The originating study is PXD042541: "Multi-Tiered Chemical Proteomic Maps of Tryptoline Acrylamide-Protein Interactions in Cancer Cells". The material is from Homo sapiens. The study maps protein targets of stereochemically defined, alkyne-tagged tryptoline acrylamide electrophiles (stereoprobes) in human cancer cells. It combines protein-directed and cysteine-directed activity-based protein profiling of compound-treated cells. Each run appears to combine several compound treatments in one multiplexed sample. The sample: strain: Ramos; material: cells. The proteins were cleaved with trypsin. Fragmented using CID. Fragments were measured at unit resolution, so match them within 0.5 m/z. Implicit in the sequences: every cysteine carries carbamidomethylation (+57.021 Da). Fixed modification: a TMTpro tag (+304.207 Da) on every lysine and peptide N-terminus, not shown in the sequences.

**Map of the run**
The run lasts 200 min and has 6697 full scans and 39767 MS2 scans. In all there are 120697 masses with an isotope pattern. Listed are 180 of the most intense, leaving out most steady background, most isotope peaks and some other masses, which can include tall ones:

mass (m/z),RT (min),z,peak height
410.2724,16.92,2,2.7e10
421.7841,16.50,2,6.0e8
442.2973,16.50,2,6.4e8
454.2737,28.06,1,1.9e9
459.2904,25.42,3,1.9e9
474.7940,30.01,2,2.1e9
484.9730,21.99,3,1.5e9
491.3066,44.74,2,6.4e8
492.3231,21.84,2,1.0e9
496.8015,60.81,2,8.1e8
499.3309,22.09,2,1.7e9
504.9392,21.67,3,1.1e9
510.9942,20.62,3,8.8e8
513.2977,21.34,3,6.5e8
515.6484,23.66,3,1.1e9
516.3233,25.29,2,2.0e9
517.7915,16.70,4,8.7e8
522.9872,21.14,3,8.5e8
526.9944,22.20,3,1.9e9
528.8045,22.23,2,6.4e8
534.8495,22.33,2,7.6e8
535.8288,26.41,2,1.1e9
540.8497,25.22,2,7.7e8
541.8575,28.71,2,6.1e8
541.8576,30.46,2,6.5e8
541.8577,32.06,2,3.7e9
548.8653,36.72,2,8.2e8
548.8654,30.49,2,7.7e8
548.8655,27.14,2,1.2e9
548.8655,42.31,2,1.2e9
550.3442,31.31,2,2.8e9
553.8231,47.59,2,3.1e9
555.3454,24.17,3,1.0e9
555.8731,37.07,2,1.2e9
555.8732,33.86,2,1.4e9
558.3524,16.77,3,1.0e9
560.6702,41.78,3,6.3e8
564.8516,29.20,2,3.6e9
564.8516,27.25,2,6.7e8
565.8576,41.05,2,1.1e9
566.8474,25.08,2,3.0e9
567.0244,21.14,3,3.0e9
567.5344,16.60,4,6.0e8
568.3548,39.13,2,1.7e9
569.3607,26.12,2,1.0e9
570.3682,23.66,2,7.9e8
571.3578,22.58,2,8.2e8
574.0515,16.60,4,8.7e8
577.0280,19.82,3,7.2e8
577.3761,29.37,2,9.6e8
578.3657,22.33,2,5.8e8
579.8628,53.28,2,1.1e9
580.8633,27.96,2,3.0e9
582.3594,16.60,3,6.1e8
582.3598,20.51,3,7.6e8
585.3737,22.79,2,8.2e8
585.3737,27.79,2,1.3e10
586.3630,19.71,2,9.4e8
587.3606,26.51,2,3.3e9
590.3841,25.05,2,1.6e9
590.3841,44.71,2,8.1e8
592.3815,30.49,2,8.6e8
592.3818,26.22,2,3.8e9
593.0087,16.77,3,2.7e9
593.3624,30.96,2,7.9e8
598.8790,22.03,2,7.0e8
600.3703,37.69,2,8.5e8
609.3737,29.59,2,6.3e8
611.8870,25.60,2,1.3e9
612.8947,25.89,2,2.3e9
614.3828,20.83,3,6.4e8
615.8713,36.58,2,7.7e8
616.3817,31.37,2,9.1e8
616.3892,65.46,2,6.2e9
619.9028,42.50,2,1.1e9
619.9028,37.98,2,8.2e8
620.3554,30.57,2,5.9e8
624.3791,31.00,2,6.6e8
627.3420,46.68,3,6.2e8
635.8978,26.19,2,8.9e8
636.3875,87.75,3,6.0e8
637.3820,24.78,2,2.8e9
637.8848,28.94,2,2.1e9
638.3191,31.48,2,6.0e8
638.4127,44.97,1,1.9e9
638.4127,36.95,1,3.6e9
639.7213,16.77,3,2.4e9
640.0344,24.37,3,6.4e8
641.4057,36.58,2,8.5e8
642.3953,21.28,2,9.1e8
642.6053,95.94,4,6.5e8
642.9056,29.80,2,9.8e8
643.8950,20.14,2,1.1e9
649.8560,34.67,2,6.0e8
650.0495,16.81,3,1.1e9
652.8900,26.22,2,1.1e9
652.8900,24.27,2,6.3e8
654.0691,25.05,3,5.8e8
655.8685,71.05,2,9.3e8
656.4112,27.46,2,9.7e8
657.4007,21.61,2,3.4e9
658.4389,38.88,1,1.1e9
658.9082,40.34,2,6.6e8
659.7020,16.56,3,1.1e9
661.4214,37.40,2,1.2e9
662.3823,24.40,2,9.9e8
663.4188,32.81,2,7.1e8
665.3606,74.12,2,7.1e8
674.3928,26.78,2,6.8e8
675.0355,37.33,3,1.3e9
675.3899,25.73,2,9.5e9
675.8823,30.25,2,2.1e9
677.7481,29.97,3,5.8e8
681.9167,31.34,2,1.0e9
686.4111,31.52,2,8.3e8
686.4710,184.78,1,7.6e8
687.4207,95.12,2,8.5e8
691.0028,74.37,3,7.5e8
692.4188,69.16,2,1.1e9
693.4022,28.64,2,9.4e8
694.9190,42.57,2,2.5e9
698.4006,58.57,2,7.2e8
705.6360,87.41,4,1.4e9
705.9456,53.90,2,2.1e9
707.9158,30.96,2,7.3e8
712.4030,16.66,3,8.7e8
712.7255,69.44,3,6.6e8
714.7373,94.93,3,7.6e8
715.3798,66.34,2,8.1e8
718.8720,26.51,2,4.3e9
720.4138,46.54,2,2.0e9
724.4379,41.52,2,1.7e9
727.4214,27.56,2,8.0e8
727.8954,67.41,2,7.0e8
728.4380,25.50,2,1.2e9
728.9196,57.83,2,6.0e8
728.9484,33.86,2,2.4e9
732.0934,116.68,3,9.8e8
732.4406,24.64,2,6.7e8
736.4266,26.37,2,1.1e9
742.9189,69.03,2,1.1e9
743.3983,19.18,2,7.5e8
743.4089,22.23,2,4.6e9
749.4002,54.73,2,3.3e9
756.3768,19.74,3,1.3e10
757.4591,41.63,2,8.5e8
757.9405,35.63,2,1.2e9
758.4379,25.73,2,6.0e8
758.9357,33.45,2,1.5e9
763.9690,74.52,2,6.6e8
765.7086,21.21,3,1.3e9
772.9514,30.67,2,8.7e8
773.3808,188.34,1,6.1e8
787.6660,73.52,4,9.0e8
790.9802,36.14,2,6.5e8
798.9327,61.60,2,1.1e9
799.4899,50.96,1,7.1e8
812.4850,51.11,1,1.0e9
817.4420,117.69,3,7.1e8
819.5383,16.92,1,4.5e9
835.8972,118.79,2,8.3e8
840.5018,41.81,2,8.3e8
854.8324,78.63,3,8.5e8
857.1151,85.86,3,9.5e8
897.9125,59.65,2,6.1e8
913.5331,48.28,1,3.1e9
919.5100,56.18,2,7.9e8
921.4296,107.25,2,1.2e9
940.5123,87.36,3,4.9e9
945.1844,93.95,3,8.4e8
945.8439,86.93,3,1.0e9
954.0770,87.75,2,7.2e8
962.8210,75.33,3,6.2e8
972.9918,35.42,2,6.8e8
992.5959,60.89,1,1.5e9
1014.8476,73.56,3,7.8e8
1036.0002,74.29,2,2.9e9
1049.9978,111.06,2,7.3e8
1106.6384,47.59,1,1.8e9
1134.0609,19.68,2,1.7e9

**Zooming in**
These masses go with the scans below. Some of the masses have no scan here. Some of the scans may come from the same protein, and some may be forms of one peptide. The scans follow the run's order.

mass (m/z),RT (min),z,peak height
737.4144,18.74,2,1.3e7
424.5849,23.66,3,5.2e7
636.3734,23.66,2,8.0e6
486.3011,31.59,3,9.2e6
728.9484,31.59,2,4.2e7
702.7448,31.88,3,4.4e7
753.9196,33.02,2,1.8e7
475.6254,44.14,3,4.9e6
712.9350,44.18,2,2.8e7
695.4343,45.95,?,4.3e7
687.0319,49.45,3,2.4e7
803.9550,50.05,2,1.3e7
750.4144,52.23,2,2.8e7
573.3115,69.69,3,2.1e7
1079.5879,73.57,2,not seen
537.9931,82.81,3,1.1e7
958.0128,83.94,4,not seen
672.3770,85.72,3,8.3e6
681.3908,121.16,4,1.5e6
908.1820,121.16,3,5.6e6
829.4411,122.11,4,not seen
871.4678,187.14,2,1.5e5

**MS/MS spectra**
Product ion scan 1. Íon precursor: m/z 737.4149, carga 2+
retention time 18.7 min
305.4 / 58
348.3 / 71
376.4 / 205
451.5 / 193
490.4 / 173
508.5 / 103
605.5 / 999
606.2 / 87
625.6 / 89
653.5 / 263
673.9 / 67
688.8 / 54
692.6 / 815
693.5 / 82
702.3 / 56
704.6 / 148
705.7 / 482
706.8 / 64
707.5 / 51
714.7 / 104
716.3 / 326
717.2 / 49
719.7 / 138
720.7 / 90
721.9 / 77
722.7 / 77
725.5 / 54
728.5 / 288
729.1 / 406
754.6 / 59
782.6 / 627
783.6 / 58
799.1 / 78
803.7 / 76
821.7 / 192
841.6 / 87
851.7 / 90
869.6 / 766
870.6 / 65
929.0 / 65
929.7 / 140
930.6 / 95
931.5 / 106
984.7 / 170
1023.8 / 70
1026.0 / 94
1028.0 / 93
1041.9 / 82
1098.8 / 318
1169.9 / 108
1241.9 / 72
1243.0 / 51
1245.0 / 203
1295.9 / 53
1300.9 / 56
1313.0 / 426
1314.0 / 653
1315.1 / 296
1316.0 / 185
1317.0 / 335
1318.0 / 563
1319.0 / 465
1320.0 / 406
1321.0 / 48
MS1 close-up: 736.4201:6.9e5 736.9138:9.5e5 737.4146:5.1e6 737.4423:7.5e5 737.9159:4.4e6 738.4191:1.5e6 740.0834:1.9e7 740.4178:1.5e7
Assignments:
  451.5 y1 +K
  508.5 y2 +G
  605.5 y3 +P
  692.6 y4 +S
  821.7 y5 +E
  984.7 y6 +Y
  1098.8 y7 +N
  376.4 b1 +A
  490.4 b2 +N
  653.5 b3 +Y
  782.6 b4 +E
  869.6 b5 +S
  1023.8 b7 +PG
  803.7 y5-H2O
  851.7 b5-H2O
  348.3 a1
  625.6 a3
  754.6 a4
  841.6 a5
  728.5 precursor-H2O(2+)
  693.5 y4 iso1
  783.6 b4 iso1
  870.6 b5 iso1
Top hit: ANYESPGK - almost certain

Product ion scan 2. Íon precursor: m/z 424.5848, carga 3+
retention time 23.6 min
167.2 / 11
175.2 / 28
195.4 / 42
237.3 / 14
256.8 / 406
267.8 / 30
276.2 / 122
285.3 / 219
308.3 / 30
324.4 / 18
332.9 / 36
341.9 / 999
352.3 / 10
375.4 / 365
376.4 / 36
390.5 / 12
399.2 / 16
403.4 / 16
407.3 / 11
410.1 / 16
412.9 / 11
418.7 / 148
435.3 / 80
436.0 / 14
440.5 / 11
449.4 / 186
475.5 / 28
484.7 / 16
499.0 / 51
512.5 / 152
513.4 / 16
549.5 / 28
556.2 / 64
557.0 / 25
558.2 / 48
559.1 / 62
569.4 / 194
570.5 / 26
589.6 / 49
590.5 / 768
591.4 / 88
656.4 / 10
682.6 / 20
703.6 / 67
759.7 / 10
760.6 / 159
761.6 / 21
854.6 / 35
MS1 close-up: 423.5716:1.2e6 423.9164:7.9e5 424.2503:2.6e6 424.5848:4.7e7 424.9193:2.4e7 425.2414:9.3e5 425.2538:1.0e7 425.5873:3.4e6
Assignments:
  175.2 y1 +R
  276.2 y2 +T
  375.4 y3 +V
  512.5 y4 +H
  256.8 y4(2+)
  569.4 y5 +G
  285.3 y5(2+)
  682.6 y6 +L
  341.9 y6(2+)
  854.6 y8 +GD
  475.5 b2 +IG
  590.5 b3 +D
  703.6 b4 +L
  760.6 b5 +G
  449.4 b6(2+) +H
  499.0 b7(2+) +V
  549.5 b8(2+) +T
  332.9 y6-H2O(2+)
  376.4 y3 iso1
  513.4 y4 iso1
  570.5 y5 iso1
  591.4 b3 iso1
  761.6 b5 iso1
Top hit: IGDLGHVTR - almost certain

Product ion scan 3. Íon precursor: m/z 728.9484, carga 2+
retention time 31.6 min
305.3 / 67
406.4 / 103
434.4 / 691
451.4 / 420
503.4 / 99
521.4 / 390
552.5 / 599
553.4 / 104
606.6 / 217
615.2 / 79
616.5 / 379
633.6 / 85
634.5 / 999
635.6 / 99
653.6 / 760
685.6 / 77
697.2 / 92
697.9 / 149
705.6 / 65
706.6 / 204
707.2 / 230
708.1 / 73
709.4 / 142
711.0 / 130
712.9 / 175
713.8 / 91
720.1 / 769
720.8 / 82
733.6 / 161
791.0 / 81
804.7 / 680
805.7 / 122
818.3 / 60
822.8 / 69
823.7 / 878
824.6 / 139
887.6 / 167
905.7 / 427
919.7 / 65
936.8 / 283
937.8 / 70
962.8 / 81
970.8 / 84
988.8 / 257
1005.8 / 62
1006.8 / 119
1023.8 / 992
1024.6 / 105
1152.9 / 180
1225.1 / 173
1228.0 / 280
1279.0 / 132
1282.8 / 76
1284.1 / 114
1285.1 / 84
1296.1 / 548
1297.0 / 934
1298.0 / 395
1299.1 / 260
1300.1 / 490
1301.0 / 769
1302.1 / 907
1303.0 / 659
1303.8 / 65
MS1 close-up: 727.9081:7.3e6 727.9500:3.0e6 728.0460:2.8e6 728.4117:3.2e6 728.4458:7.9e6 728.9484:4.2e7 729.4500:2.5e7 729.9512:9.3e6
Assignments:
  451.4 y1 +K
  552.5 y2 +T
  653.6 y3 +T
  823.7 y5 +VA
  936.8 y6 +I
  1023.8 y7 +S
  434.4 b1 +E
  521.4 b2 +S
  634.5 b3 +I
  733.6 b4 +V
  804.7 b5 +A
  905.7 b6 +T
  706.6 y4-H2O
  919.7 y6-NH3
  1005.8 y7-H2O
  503.4 b2-H2O
  616.5 b3-H2O
  887.6 b6-H2O
  988.8 b7-H2O
  406.4 a1
  606.6 a3
  705.6 a4
  1006.8 b7 or y7-NH3
  720.1 precursor-H2O(2+)
  553.4 y2 iso1
  635.6 b3 iso1
  824.6 y5 iso1
  937.8 y6 iso1
  1024.6 y7 iso1
Top hit: ESIVATTK - almost certain

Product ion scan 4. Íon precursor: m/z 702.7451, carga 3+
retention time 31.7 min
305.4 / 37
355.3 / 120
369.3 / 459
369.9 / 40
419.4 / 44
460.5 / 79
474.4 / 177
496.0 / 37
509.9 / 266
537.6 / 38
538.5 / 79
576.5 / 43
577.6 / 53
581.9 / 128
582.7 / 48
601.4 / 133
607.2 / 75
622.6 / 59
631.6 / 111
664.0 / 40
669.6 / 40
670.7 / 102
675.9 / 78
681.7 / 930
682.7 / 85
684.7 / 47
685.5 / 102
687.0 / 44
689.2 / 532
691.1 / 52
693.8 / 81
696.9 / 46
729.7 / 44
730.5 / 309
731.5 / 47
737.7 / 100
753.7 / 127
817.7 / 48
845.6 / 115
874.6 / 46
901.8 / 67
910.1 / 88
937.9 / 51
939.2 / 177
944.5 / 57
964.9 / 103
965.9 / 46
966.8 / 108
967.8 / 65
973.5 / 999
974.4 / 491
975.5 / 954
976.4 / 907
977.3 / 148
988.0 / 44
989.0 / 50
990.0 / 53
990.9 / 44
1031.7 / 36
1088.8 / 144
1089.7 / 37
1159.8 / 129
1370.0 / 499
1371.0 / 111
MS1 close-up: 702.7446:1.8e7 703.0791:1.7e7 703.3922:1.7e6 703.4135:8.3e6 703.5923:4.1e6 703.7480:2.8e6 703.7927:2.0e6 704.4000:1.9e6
Assignments:
  601.4 y5
  730.5 y6 +E
  845.6 y7 +D
  944.5 y8 +V
  1031.7 y9 +S
  1088.8 y10 +G
  1159.8 y11 +A
  1370.0 y13 +PL
  685.5 y13(2+)
  737.7 b1 +K
  369.3 b1(2+)
  474.4 b3(2+) +PL
  509.9 b4(2+) +A
  581.9 b6(2+) +GS
  631.6 b7(2+) +V
  689.2 b8(2+) +D
  753.7 b9(2+) +E
  874.6 b11(2+) +QN
  910.1 b12(2+) +A
  966.8 b13(2+) +L
  731.5 y6 iso1
  1089.7 y10 iso1
  1371.0 y13 iso1
Top hit: KPLAGSVDEQNALR - almost certain

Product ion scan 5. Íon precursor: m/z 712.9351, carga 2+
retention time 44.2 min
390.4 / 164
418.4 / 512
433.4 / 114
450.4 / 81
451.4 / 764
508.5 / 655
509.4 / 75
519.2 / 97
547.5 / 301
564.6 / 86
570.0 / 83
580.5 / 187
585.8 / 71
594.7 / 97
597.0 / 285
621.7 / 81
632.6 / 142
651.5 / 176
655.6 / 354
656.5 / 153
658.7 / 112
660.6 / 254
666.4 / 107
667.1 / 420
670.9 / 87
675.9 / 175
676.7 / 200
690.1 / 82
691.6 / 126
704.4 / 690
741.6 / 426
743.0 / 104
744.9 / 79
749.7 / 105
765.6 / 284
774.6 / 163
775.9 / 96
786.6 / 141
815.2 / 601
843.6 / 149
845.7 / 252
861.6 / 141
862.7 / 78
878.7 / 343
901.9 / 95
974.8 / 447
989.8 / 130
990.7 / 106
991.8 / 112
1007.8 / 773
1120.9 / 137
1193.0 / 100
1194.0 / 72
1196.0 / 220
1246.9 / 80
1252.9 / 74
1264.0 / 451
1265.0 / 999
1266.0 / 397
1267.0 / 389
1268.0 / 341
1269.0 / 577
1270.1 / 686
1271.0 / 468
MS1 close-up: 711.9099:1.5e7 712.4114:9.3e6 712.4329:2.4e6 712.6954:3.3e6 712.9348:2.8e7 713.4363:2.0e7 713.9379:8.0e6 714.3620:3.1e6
Assignments:
  451.4 y1 +K
  580.5 y2 +E
  651.5 y3 +A
  765.6 y4 +N
  878.7 y5 +L
  1007.8 y6 +E
  418.4 b1 +I
  547.5 b2 +E
  660.6 b3 +L
  774.6 b4 +N
  845.7 b5 +A
  974.8 b6 +E
  433.4 y1-H2O
  861.6 y5-NH3
  390.4 a1
  632.6 a3
  704.4 precursor-H2O(2+)
  862.7 y5-NH3 iso1
Top hit: IELNAEK - highly likely

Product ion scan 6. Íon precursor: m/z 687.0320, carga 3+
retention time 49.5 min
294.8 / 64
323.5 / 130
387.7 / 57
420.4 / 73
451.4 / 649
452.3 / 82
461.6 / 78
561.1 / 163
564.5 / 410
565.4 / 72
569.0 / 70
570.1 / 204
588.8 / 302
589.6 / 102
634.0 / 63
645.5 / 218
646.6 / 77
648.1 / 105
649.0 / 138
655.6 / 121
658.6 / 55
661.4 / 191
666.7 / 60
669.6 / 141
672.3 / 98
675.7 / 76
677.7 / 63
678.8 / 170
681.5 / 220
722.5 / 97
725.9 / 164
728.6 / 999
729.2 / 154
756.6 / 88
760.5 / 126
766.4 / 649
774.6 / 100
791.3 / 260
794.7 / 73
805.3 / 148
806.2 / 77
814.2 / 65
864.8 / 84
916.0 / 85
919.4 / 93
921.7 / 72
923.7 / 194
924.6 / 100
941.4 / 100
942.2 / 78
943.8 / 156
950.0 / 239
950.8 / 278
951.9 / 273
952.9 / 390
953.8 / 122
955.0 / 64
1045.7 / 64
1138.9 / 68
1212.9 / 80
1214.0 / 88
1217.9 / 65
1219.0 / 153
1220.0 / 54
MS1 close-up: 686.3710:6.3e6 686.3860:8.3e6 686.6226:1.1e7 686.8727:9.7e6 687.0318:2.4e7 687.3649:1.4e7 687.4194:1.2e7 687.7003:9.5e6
Assignments:
  451.4 y1 +K
  294.8 y2(2+) +H
  645.5 y3 +G
  323.5 y3(2+)
  774.6 y4 +E
  387.7 y4(2+)
  921.7 y5 +F
  569.0 y7(2+) +NT
  681.5 b4
  923.7 b6 +LE
  570.1 b8(2+) +NT
  805.3 b12(2+)
  756.6 y4-H2O
  561.1 b8-H2O(2+)
  452.3 y1 iso1
  646.6 y3 iso1
  924.6 b6 iso1
Top hit: SMGTLENTFEGHK - almost certain

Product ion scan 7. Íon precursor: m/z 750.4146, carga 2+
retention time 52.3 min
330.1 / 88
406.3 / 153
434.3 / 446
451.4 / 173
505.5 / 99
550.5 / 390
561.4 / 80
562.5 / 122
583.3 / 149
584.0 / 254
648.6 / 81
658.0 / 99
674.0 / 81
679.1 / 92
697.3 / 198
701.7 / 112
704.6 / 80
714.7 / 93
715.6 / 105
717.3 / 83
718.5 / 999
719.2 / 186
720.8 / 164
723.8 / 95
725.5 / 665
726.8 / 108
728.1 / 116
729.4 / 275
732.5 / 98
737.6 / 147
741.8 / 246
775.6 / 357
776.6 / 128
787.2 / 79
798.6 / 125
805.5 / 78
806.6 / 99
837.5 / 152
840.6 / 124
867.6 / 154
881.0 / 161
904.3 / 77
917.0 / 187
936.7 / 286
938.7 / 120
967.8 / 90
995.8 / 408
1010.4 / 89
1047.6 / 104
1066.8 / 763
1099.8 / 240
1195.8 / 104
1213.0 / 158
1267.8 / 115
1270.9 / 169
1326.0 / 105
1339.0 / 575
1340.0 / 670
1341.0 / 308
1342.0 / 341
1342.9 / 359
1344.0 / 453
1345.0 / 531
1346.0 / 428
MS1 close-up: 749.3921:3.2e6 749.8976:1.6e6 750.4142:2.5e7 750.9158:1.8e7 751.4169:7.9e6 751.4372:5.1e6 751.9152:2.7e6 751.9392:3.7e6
Assignments:
  775.6 y6
  938.7 y7 +Y
  995.8 y8 +G
  1066.8 y9 +A
  434.3 b1 +E
  505.5 b2 +A
  562.5 b3 +G
  725.5 b4 +Y
  936.7 b6 +PN
  1099.8 b7 +Y
  1326.0 b9 +LI
  805.5 b5-NH3
  1195.8 b8-NH3
  741.8 precursor-H2O(2+)
  776.6 y6 iso1
Top hit: EAGYPNYLIR - almost certain

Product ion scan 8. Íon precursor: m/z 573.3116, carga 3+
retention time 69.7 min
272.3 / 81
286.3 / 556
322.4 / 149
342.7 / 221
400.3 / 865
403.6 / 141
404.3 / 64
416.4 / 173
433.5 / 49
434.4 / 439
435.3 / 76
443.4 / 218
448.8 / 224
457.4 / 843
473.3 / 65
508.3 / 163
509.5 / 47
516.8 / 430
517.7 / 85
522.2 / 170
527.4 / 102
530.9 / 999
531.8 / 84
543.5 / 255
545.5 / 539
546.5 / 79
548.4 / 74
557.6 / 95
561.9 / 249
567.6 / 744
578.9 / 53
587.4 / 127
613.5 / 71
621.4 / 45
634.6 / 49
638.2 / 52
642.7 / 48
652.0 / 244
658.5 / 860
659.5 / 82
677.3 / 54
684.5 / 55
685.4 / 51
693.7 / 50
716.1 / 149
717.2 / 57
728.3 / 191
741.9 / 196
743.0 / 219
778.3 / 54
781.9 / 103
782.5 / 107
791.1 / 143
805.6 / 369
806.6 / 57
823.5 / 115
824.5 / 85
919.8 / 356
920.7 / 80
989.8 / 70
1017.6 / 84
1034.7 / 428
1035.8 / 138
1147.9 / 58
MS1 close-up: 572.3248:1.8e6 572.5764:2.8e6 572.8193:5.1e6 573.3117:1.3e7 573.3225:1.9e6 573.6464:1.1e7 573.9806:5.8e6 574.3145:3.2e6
Assignments:
  416.4 y3 +QLR
  545.5 y4 +E
  658.5 y5 +L
  805.6 y6 +F
  403.6 y6(2+)
  919.8 y7 +N
  1034.7 y8 +D
  1147.9 y9 +I
  434.4 b1 +E
  286.3 b2(2+) +H
  684.5 b3 +I
  400.3 b4(2+) +D
  457.4 b5(2+) +N
  530.9 b6(2+) +F
  587.4 b7(2+) +L
  652.0 b8(2+) +E
  716.1 b9(2+) +Q
  527.4 y4-H2O
  543.5 a2
  567.6 precursor-H2O(3+)
  435.3 b1 iso1
  546.5 y4 iso1
  659.5 y5 iso1
  806.6 y6 iso1
  920.7 y7 iso1
  1035.8 y8 iso1
Top hit: EHIDNFLEQLR - almost certain

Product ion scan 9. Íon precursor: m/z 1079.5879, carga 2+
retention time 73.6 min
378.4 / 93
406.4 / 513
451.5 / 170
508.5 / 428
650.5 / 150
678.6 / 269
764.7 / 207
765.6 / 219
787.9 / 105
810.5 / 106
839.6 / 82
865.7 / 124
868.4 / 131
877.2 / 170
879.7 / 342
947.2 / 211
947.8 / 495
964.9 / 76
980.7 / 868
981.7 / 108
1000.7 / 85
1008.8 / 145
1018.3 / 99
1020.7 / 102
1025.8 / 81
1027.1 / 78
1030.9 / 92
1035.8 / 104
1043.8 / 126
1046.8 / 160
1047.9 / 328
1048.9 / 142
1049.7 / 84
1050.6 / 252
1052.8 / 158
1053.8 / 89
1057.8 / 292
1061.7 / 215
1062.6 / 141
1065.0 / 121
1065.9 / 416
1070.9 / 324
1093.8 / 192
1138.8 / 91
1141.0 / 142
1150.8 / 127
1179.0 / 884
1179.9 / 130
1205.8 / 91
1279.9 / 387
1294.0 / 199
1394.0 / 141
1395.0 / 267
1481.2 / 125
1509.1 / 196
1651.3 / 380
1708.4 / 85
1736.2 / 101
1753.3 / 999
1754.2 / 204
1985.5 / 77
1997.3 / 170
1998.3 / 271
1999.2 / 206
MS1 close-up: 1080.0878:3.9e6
Assignments:
  451.5 y1 +K
  508.5 y2 +G
  678.6 y4 +GI
  765.6 y5 +S
  879.7 y6 +N
  1008.8 y7 +E
  1065.9 y8 +G
  1179.0 y9 +L
  1294.0 y10 +D
  1395.0 y11 +T
  1509.1 y12 +N
  1753.3 y14 +PF
  877.2 y14(2+)
  406.4 b1 +T
  650.5 b3 +PF
  764.7 b4 +N
  865.7 b5 +T
  980.7 b6 +D
  1093.8 b7 +L
  1150.8 b8 +G
  1279.9 b9 +E
  1394.0 b10 +N
  1481.2 b11 +S
  1651.3 b13 +GI
  1736.2 y14-NH3
  868.4 y14-H2O(2+)
  378.4 a1
  1070.9 precursor-H2O(2+)
  981.7 b6 iso1
  1179.9 y9 iso1
  1754.2 y14 iso1
Top hit: TPFNTDLGENSGIGK - almost certain

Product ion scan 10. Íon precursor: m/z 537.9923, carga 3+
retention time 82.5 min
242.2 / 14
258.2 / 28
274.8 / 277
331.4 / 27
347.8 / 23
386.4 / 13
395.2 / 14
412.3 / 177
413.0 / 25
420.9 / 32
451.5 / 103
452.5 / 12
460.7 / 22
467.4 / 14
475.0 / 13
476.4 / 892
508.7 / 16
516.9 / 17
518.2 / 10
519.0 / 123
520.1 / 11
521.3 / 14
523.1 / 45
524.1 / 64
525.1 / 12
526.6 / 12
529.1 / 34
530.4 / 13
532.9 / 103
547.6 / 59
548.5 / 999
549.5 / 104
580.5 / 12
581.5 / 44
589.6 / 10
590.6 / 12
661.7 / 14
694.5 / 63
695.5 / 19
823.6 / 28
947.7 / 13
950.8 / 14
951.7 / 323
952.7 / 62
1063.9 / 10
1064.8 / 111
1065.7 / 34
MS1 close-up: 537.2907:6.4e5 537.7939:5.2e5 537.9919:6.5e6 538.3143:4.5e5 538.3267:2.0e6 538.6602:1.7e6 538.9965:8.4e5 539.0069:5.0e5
Assignments:
  451.5 y1 +K
  548.5 y2 +P
  274.8 y2(2+)
  331.4 y3(2+) +L
  694.5 b3 +EFL
  347.8 b3(2+)
  823.6 b4 +E
  412.3 b4(2+)
  951.7 b5 +Q
  476.4 b5(2+)
  1064.8 b6 +L
  532.9 b6(2+)
  524.1 b6-H2O(2+)
  452.5 y1 iso1
  549.5 y2 iso1
  695.5 b3 iso1
  952.7 b5 iso1
  1065.7 b6 iso1
Top hit: EFLEQLPK - almost certain

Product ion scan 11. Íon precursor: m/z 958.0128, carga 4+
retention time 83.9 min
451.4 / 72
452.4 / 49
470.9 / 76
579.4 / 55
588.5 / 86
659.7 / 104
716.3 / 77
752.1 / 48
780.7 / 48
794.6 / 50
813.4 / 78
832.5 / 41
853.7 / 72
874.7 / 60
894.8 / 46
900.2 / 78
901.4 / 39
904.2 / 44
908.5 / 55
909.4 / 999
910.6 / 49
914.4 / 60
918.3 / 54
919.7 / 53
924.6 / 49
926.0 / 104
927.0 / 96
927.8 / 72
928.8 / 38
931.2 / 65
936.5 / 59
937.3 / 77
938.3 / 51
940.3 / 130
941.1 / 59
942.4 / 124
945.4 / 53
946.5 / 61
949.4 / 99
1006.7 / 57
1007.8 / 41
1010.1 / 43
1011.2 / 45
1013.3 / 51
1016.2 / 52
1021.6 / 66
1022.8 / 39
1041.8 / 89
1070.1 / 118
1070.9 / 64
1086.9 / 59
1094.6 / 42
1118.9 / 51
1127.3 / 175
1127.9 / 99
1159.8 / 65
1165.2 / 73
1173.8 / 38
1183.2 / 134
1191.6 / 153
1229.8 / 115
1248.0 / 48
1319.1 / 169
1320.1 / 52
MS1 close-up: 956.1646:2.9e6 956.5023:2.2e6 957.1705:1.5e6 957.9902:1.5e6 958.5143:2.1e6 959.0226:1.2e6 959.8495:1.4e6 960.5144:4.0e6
Assignments:
  451.4 y1 +K
  1013.3 y13(2+)
  1041.8 y14(2+) +G
  1070.1 y15(2+) +G
  1127.3 y16(2+) +N
  1191.6 y17(2+) +Q
  1006.7 b6
  1007.8 b6 iso1
Top hit: FPDDQVNNTIQNGGGDDLSNQELIGKK - almost certain

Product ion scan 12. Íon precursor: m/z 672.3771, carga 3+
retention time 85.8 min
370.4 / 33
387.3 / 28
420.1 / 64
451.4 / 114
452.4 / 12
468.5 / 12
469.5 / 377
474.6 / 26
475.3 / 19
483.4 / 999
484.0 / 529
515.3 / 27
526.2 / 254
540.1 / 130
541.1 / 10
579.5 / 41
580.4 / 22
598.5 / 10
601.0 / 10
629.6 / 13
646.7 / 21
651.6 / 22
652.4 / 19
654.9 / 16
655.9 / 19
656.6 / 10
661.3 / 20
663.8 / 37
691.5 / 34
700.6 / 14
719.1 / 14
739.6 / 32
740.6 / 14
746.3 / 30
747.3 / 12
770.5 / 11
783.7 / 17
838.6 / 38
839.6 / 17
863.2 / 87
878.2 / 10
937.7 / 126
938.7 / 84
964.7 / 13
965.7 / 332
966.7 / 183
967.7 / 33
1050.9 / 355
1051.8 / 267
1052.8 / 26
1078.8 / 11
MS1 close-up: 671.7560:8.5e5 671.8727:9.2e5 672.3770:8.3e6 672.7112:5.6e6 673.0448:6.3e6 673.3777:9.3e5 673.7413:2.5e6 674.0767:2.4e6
Assignments:
  451.4 y1 +K
  579.5 y2 +Q
  739.6 y3 +C
  370.4 y3(2+)
  965.7 y5 +PE
  483.4 y5(2+)
  540.1 y6(2+) +I
  691.5 b4
  838.6 b5 +F
  937.7 b6 +V
  469.5 b6(2+)
  1050.9 b7 +I
  526.2 b7(2+)
  452.4 y1 iso1
  740.6 y3 iso1
  839.6 b5 iso1
  938.7 b6 iso1
  966.7 y5 iso1
  1051.8 b7 iso1
Top hit: AVTDFVIPECQK - almost certain

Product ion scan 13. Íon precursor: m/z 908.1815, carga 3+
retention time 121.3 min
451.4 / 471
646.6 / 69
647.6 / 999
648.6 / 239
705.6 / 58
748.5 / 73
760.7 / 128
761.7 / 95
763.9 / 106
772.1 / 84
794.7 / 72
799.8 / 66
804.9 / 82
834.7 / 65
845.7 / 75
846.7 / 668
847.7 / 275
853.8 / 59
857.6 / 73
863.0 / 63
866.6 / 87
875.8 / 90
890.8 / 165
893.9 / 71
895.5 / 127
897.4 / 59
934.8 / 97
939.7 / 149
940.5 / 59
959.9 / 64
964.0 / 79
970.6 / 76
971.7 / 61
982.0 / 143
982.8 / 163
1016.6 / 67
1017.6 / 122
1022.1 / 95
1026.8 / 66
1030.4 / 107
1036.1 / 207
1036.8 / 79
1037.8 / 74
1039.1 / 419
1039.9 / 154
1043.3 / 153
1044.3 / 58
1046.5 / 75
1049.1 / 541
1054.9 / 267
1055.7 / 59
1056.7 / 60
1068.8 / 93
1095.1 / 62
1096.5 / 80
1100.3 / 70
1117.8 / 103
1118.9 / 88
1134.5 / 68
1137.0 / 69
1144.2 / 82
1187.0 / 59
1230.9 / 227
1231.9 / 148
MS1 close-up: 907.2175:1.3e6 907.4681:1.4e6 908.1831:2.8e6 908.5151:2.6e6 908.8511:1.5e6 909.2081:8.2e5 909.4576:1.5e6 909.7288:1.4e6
Assignments:
  451.4 y1 +K
  647.6 y3 +PV
  760.7 y4 +L
  890.8 y13(2+)
  846.7 b6
  1056.7 b8 +PL
  794.7 b13(2+)
  982.0 b16(2+) +DIF
  1117.8 y7-H2O
  648.6 y3 iso1
  847.7 b6 iso1
  1118.9 y7-H2O iso1
Top hit: ASVQGVPLESSNNDIFLPVK - highly likely

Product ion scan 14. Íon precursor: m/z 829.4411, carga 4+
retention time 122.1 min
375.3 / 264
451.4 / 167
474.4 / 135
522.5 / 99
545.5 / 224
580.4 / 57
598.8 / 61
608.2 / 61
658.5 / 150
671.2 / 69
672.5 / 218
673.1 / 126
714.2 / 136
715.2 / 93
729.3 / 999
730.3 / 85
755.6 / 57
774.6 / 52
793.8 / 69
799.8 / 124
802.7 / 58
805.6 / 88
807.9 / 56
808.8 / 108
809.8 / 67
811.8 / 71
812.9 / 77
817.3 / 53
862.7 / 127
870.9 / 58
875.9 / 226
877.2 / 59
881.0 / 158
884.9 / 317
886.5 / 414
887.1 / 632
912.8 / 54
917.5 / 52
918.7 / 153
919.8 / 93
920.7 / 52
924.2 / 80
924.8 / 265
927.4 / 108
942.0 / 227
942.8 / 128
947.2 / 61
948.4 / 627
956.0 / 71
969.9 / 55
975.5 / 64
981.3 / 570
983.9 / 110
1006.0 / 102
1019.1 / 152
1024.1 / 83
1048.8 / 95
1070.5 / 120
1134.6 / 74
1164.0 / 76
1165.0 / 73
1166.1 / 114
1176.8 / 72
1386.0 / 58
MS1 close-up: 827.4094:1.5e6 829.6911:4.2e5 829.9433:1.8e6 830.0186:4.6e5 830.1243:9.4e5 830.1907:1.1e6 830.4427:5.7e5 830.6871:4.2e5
Assignments:
  375.3 y3 +EAR
  474.4 y4 +V
  545.5 y5 +A
  658.5 y6 +L
  805.6 y7 +F
  1048.8 y9 +EN
  1176.8 y10 +Q
  774.6 y13(2+) +NQE
  948.4 y24(3+)
  608.2 b8(2+)
  672.5 b9(2+) +E
  729.3 b10(2+) +L
  884.9 b13(2+) +PTL
  942.0 b14(2+) +N
  1006.0 b15(2+) +Q
  1070.5 b16(2+) +E
  1386.0 b21(2+)
  875.9 b13-H2O(2+)
Top hit: APLHNLTYELPTLNQEQENFLAVEAR - almost certain

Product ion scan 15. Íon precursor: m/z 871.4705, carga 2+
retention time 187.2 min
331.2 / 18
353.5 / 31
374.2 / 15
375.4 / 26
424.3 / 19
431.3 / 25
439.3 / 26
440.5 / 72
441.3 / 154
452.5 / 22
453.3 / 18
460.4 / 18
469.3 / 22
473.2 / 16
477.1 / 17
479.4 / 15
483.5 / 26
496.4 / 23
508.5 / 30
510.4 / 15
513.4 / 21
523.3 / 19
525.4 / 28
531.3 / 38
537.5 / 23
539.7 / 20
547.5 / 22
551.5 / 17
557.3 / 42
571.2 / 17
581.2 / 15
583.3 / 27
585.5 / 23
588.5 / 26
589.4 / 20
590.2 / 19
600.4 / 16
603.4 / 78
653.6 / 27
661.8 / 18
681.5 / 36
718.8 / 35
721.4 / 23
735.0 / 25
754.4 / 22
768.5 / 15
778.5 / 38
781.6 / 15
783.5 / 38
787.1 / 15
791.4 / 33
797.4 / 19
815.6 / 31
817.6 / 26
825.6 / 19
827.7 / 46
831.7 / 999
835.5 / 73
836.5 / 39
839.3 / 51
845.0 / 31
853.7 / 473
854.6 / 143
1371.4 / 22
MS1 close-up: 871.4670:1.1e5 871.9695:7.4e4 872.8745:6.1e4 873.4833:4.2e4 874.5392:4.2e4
Assignments: nothing assigned
Top hit: none found

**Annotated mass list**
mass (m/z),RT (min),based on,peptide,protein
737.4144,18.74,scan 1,ANYESPGK,MIS18BP1
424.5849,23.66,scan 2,IGDLGHVTR,WEE1
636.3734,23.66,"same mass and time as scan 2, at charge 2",IGDLGHVTR,WEE1
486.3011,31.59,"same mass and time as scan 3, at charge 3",ESIVATTK,MIS18BP1
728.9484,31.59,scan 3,ESIVATTK,MIS18BP1
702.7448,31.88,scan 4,KPLAGSVDEQNALR,WEE1
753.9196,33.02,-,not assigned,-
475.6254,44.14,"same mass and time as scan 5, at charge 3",IELNAEK,WEE1 (or a close relative)
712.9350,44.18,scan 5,IELNAEK,WEE1 (or a close relative)
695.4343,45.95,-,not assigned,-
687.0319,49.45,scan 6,SMGTLENTFEGHK,MIS18BP1
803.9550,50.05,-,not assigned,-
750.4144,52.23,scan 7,EAGYPNYLIR,MIS18BP1
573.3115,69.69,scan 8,EHIDNFLEQLR,MIS18BP1
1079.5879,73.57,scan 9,TPFNTDLGENSGIGK,MIS18BP1
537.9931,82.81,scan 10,EFLEQLPK,MIS18BP1
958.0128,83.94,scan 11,FPDDQVNNTIQNGGGDDLSNQELIGKK,MIS18BP1
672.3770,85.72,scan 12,AVTDFVIPECQK,MIS18BP1
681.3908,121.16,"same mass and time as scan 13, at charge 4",ASVQGVPLESSNNDIFLPVK,MIS18BP1
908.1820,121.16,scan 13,ASVQGVPLESSNNDIFLPVK,MIS18BP1
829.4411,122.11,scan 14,APLHNLTYELPTLNQEQENFLAVEAR,MIS18BP1
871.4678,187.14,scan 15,not assigned,-

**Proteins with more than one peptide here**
- Scans 1, 3, 6, 7, 8, 9, 10, 11, 12, 13 and 14: 11 peptides of Mis18-binding protein 1 (MIS18BP1, Q6P0N0). These scans cover residues 106-113, 182-201, 212-237, 255-262, 448-457, 469-479, 562-588, 677-688, 695-707, 976-983 and 1094-1108 of its 1132 residues.
- Scans 2, 4 and 5: 3 peptides of Wee1-like protein kinase (WEE1, P30291). These scans cover residues 332-345, 461-469 and 582-588 of its 646 residues. 1 of the peptides could also come from a close relative.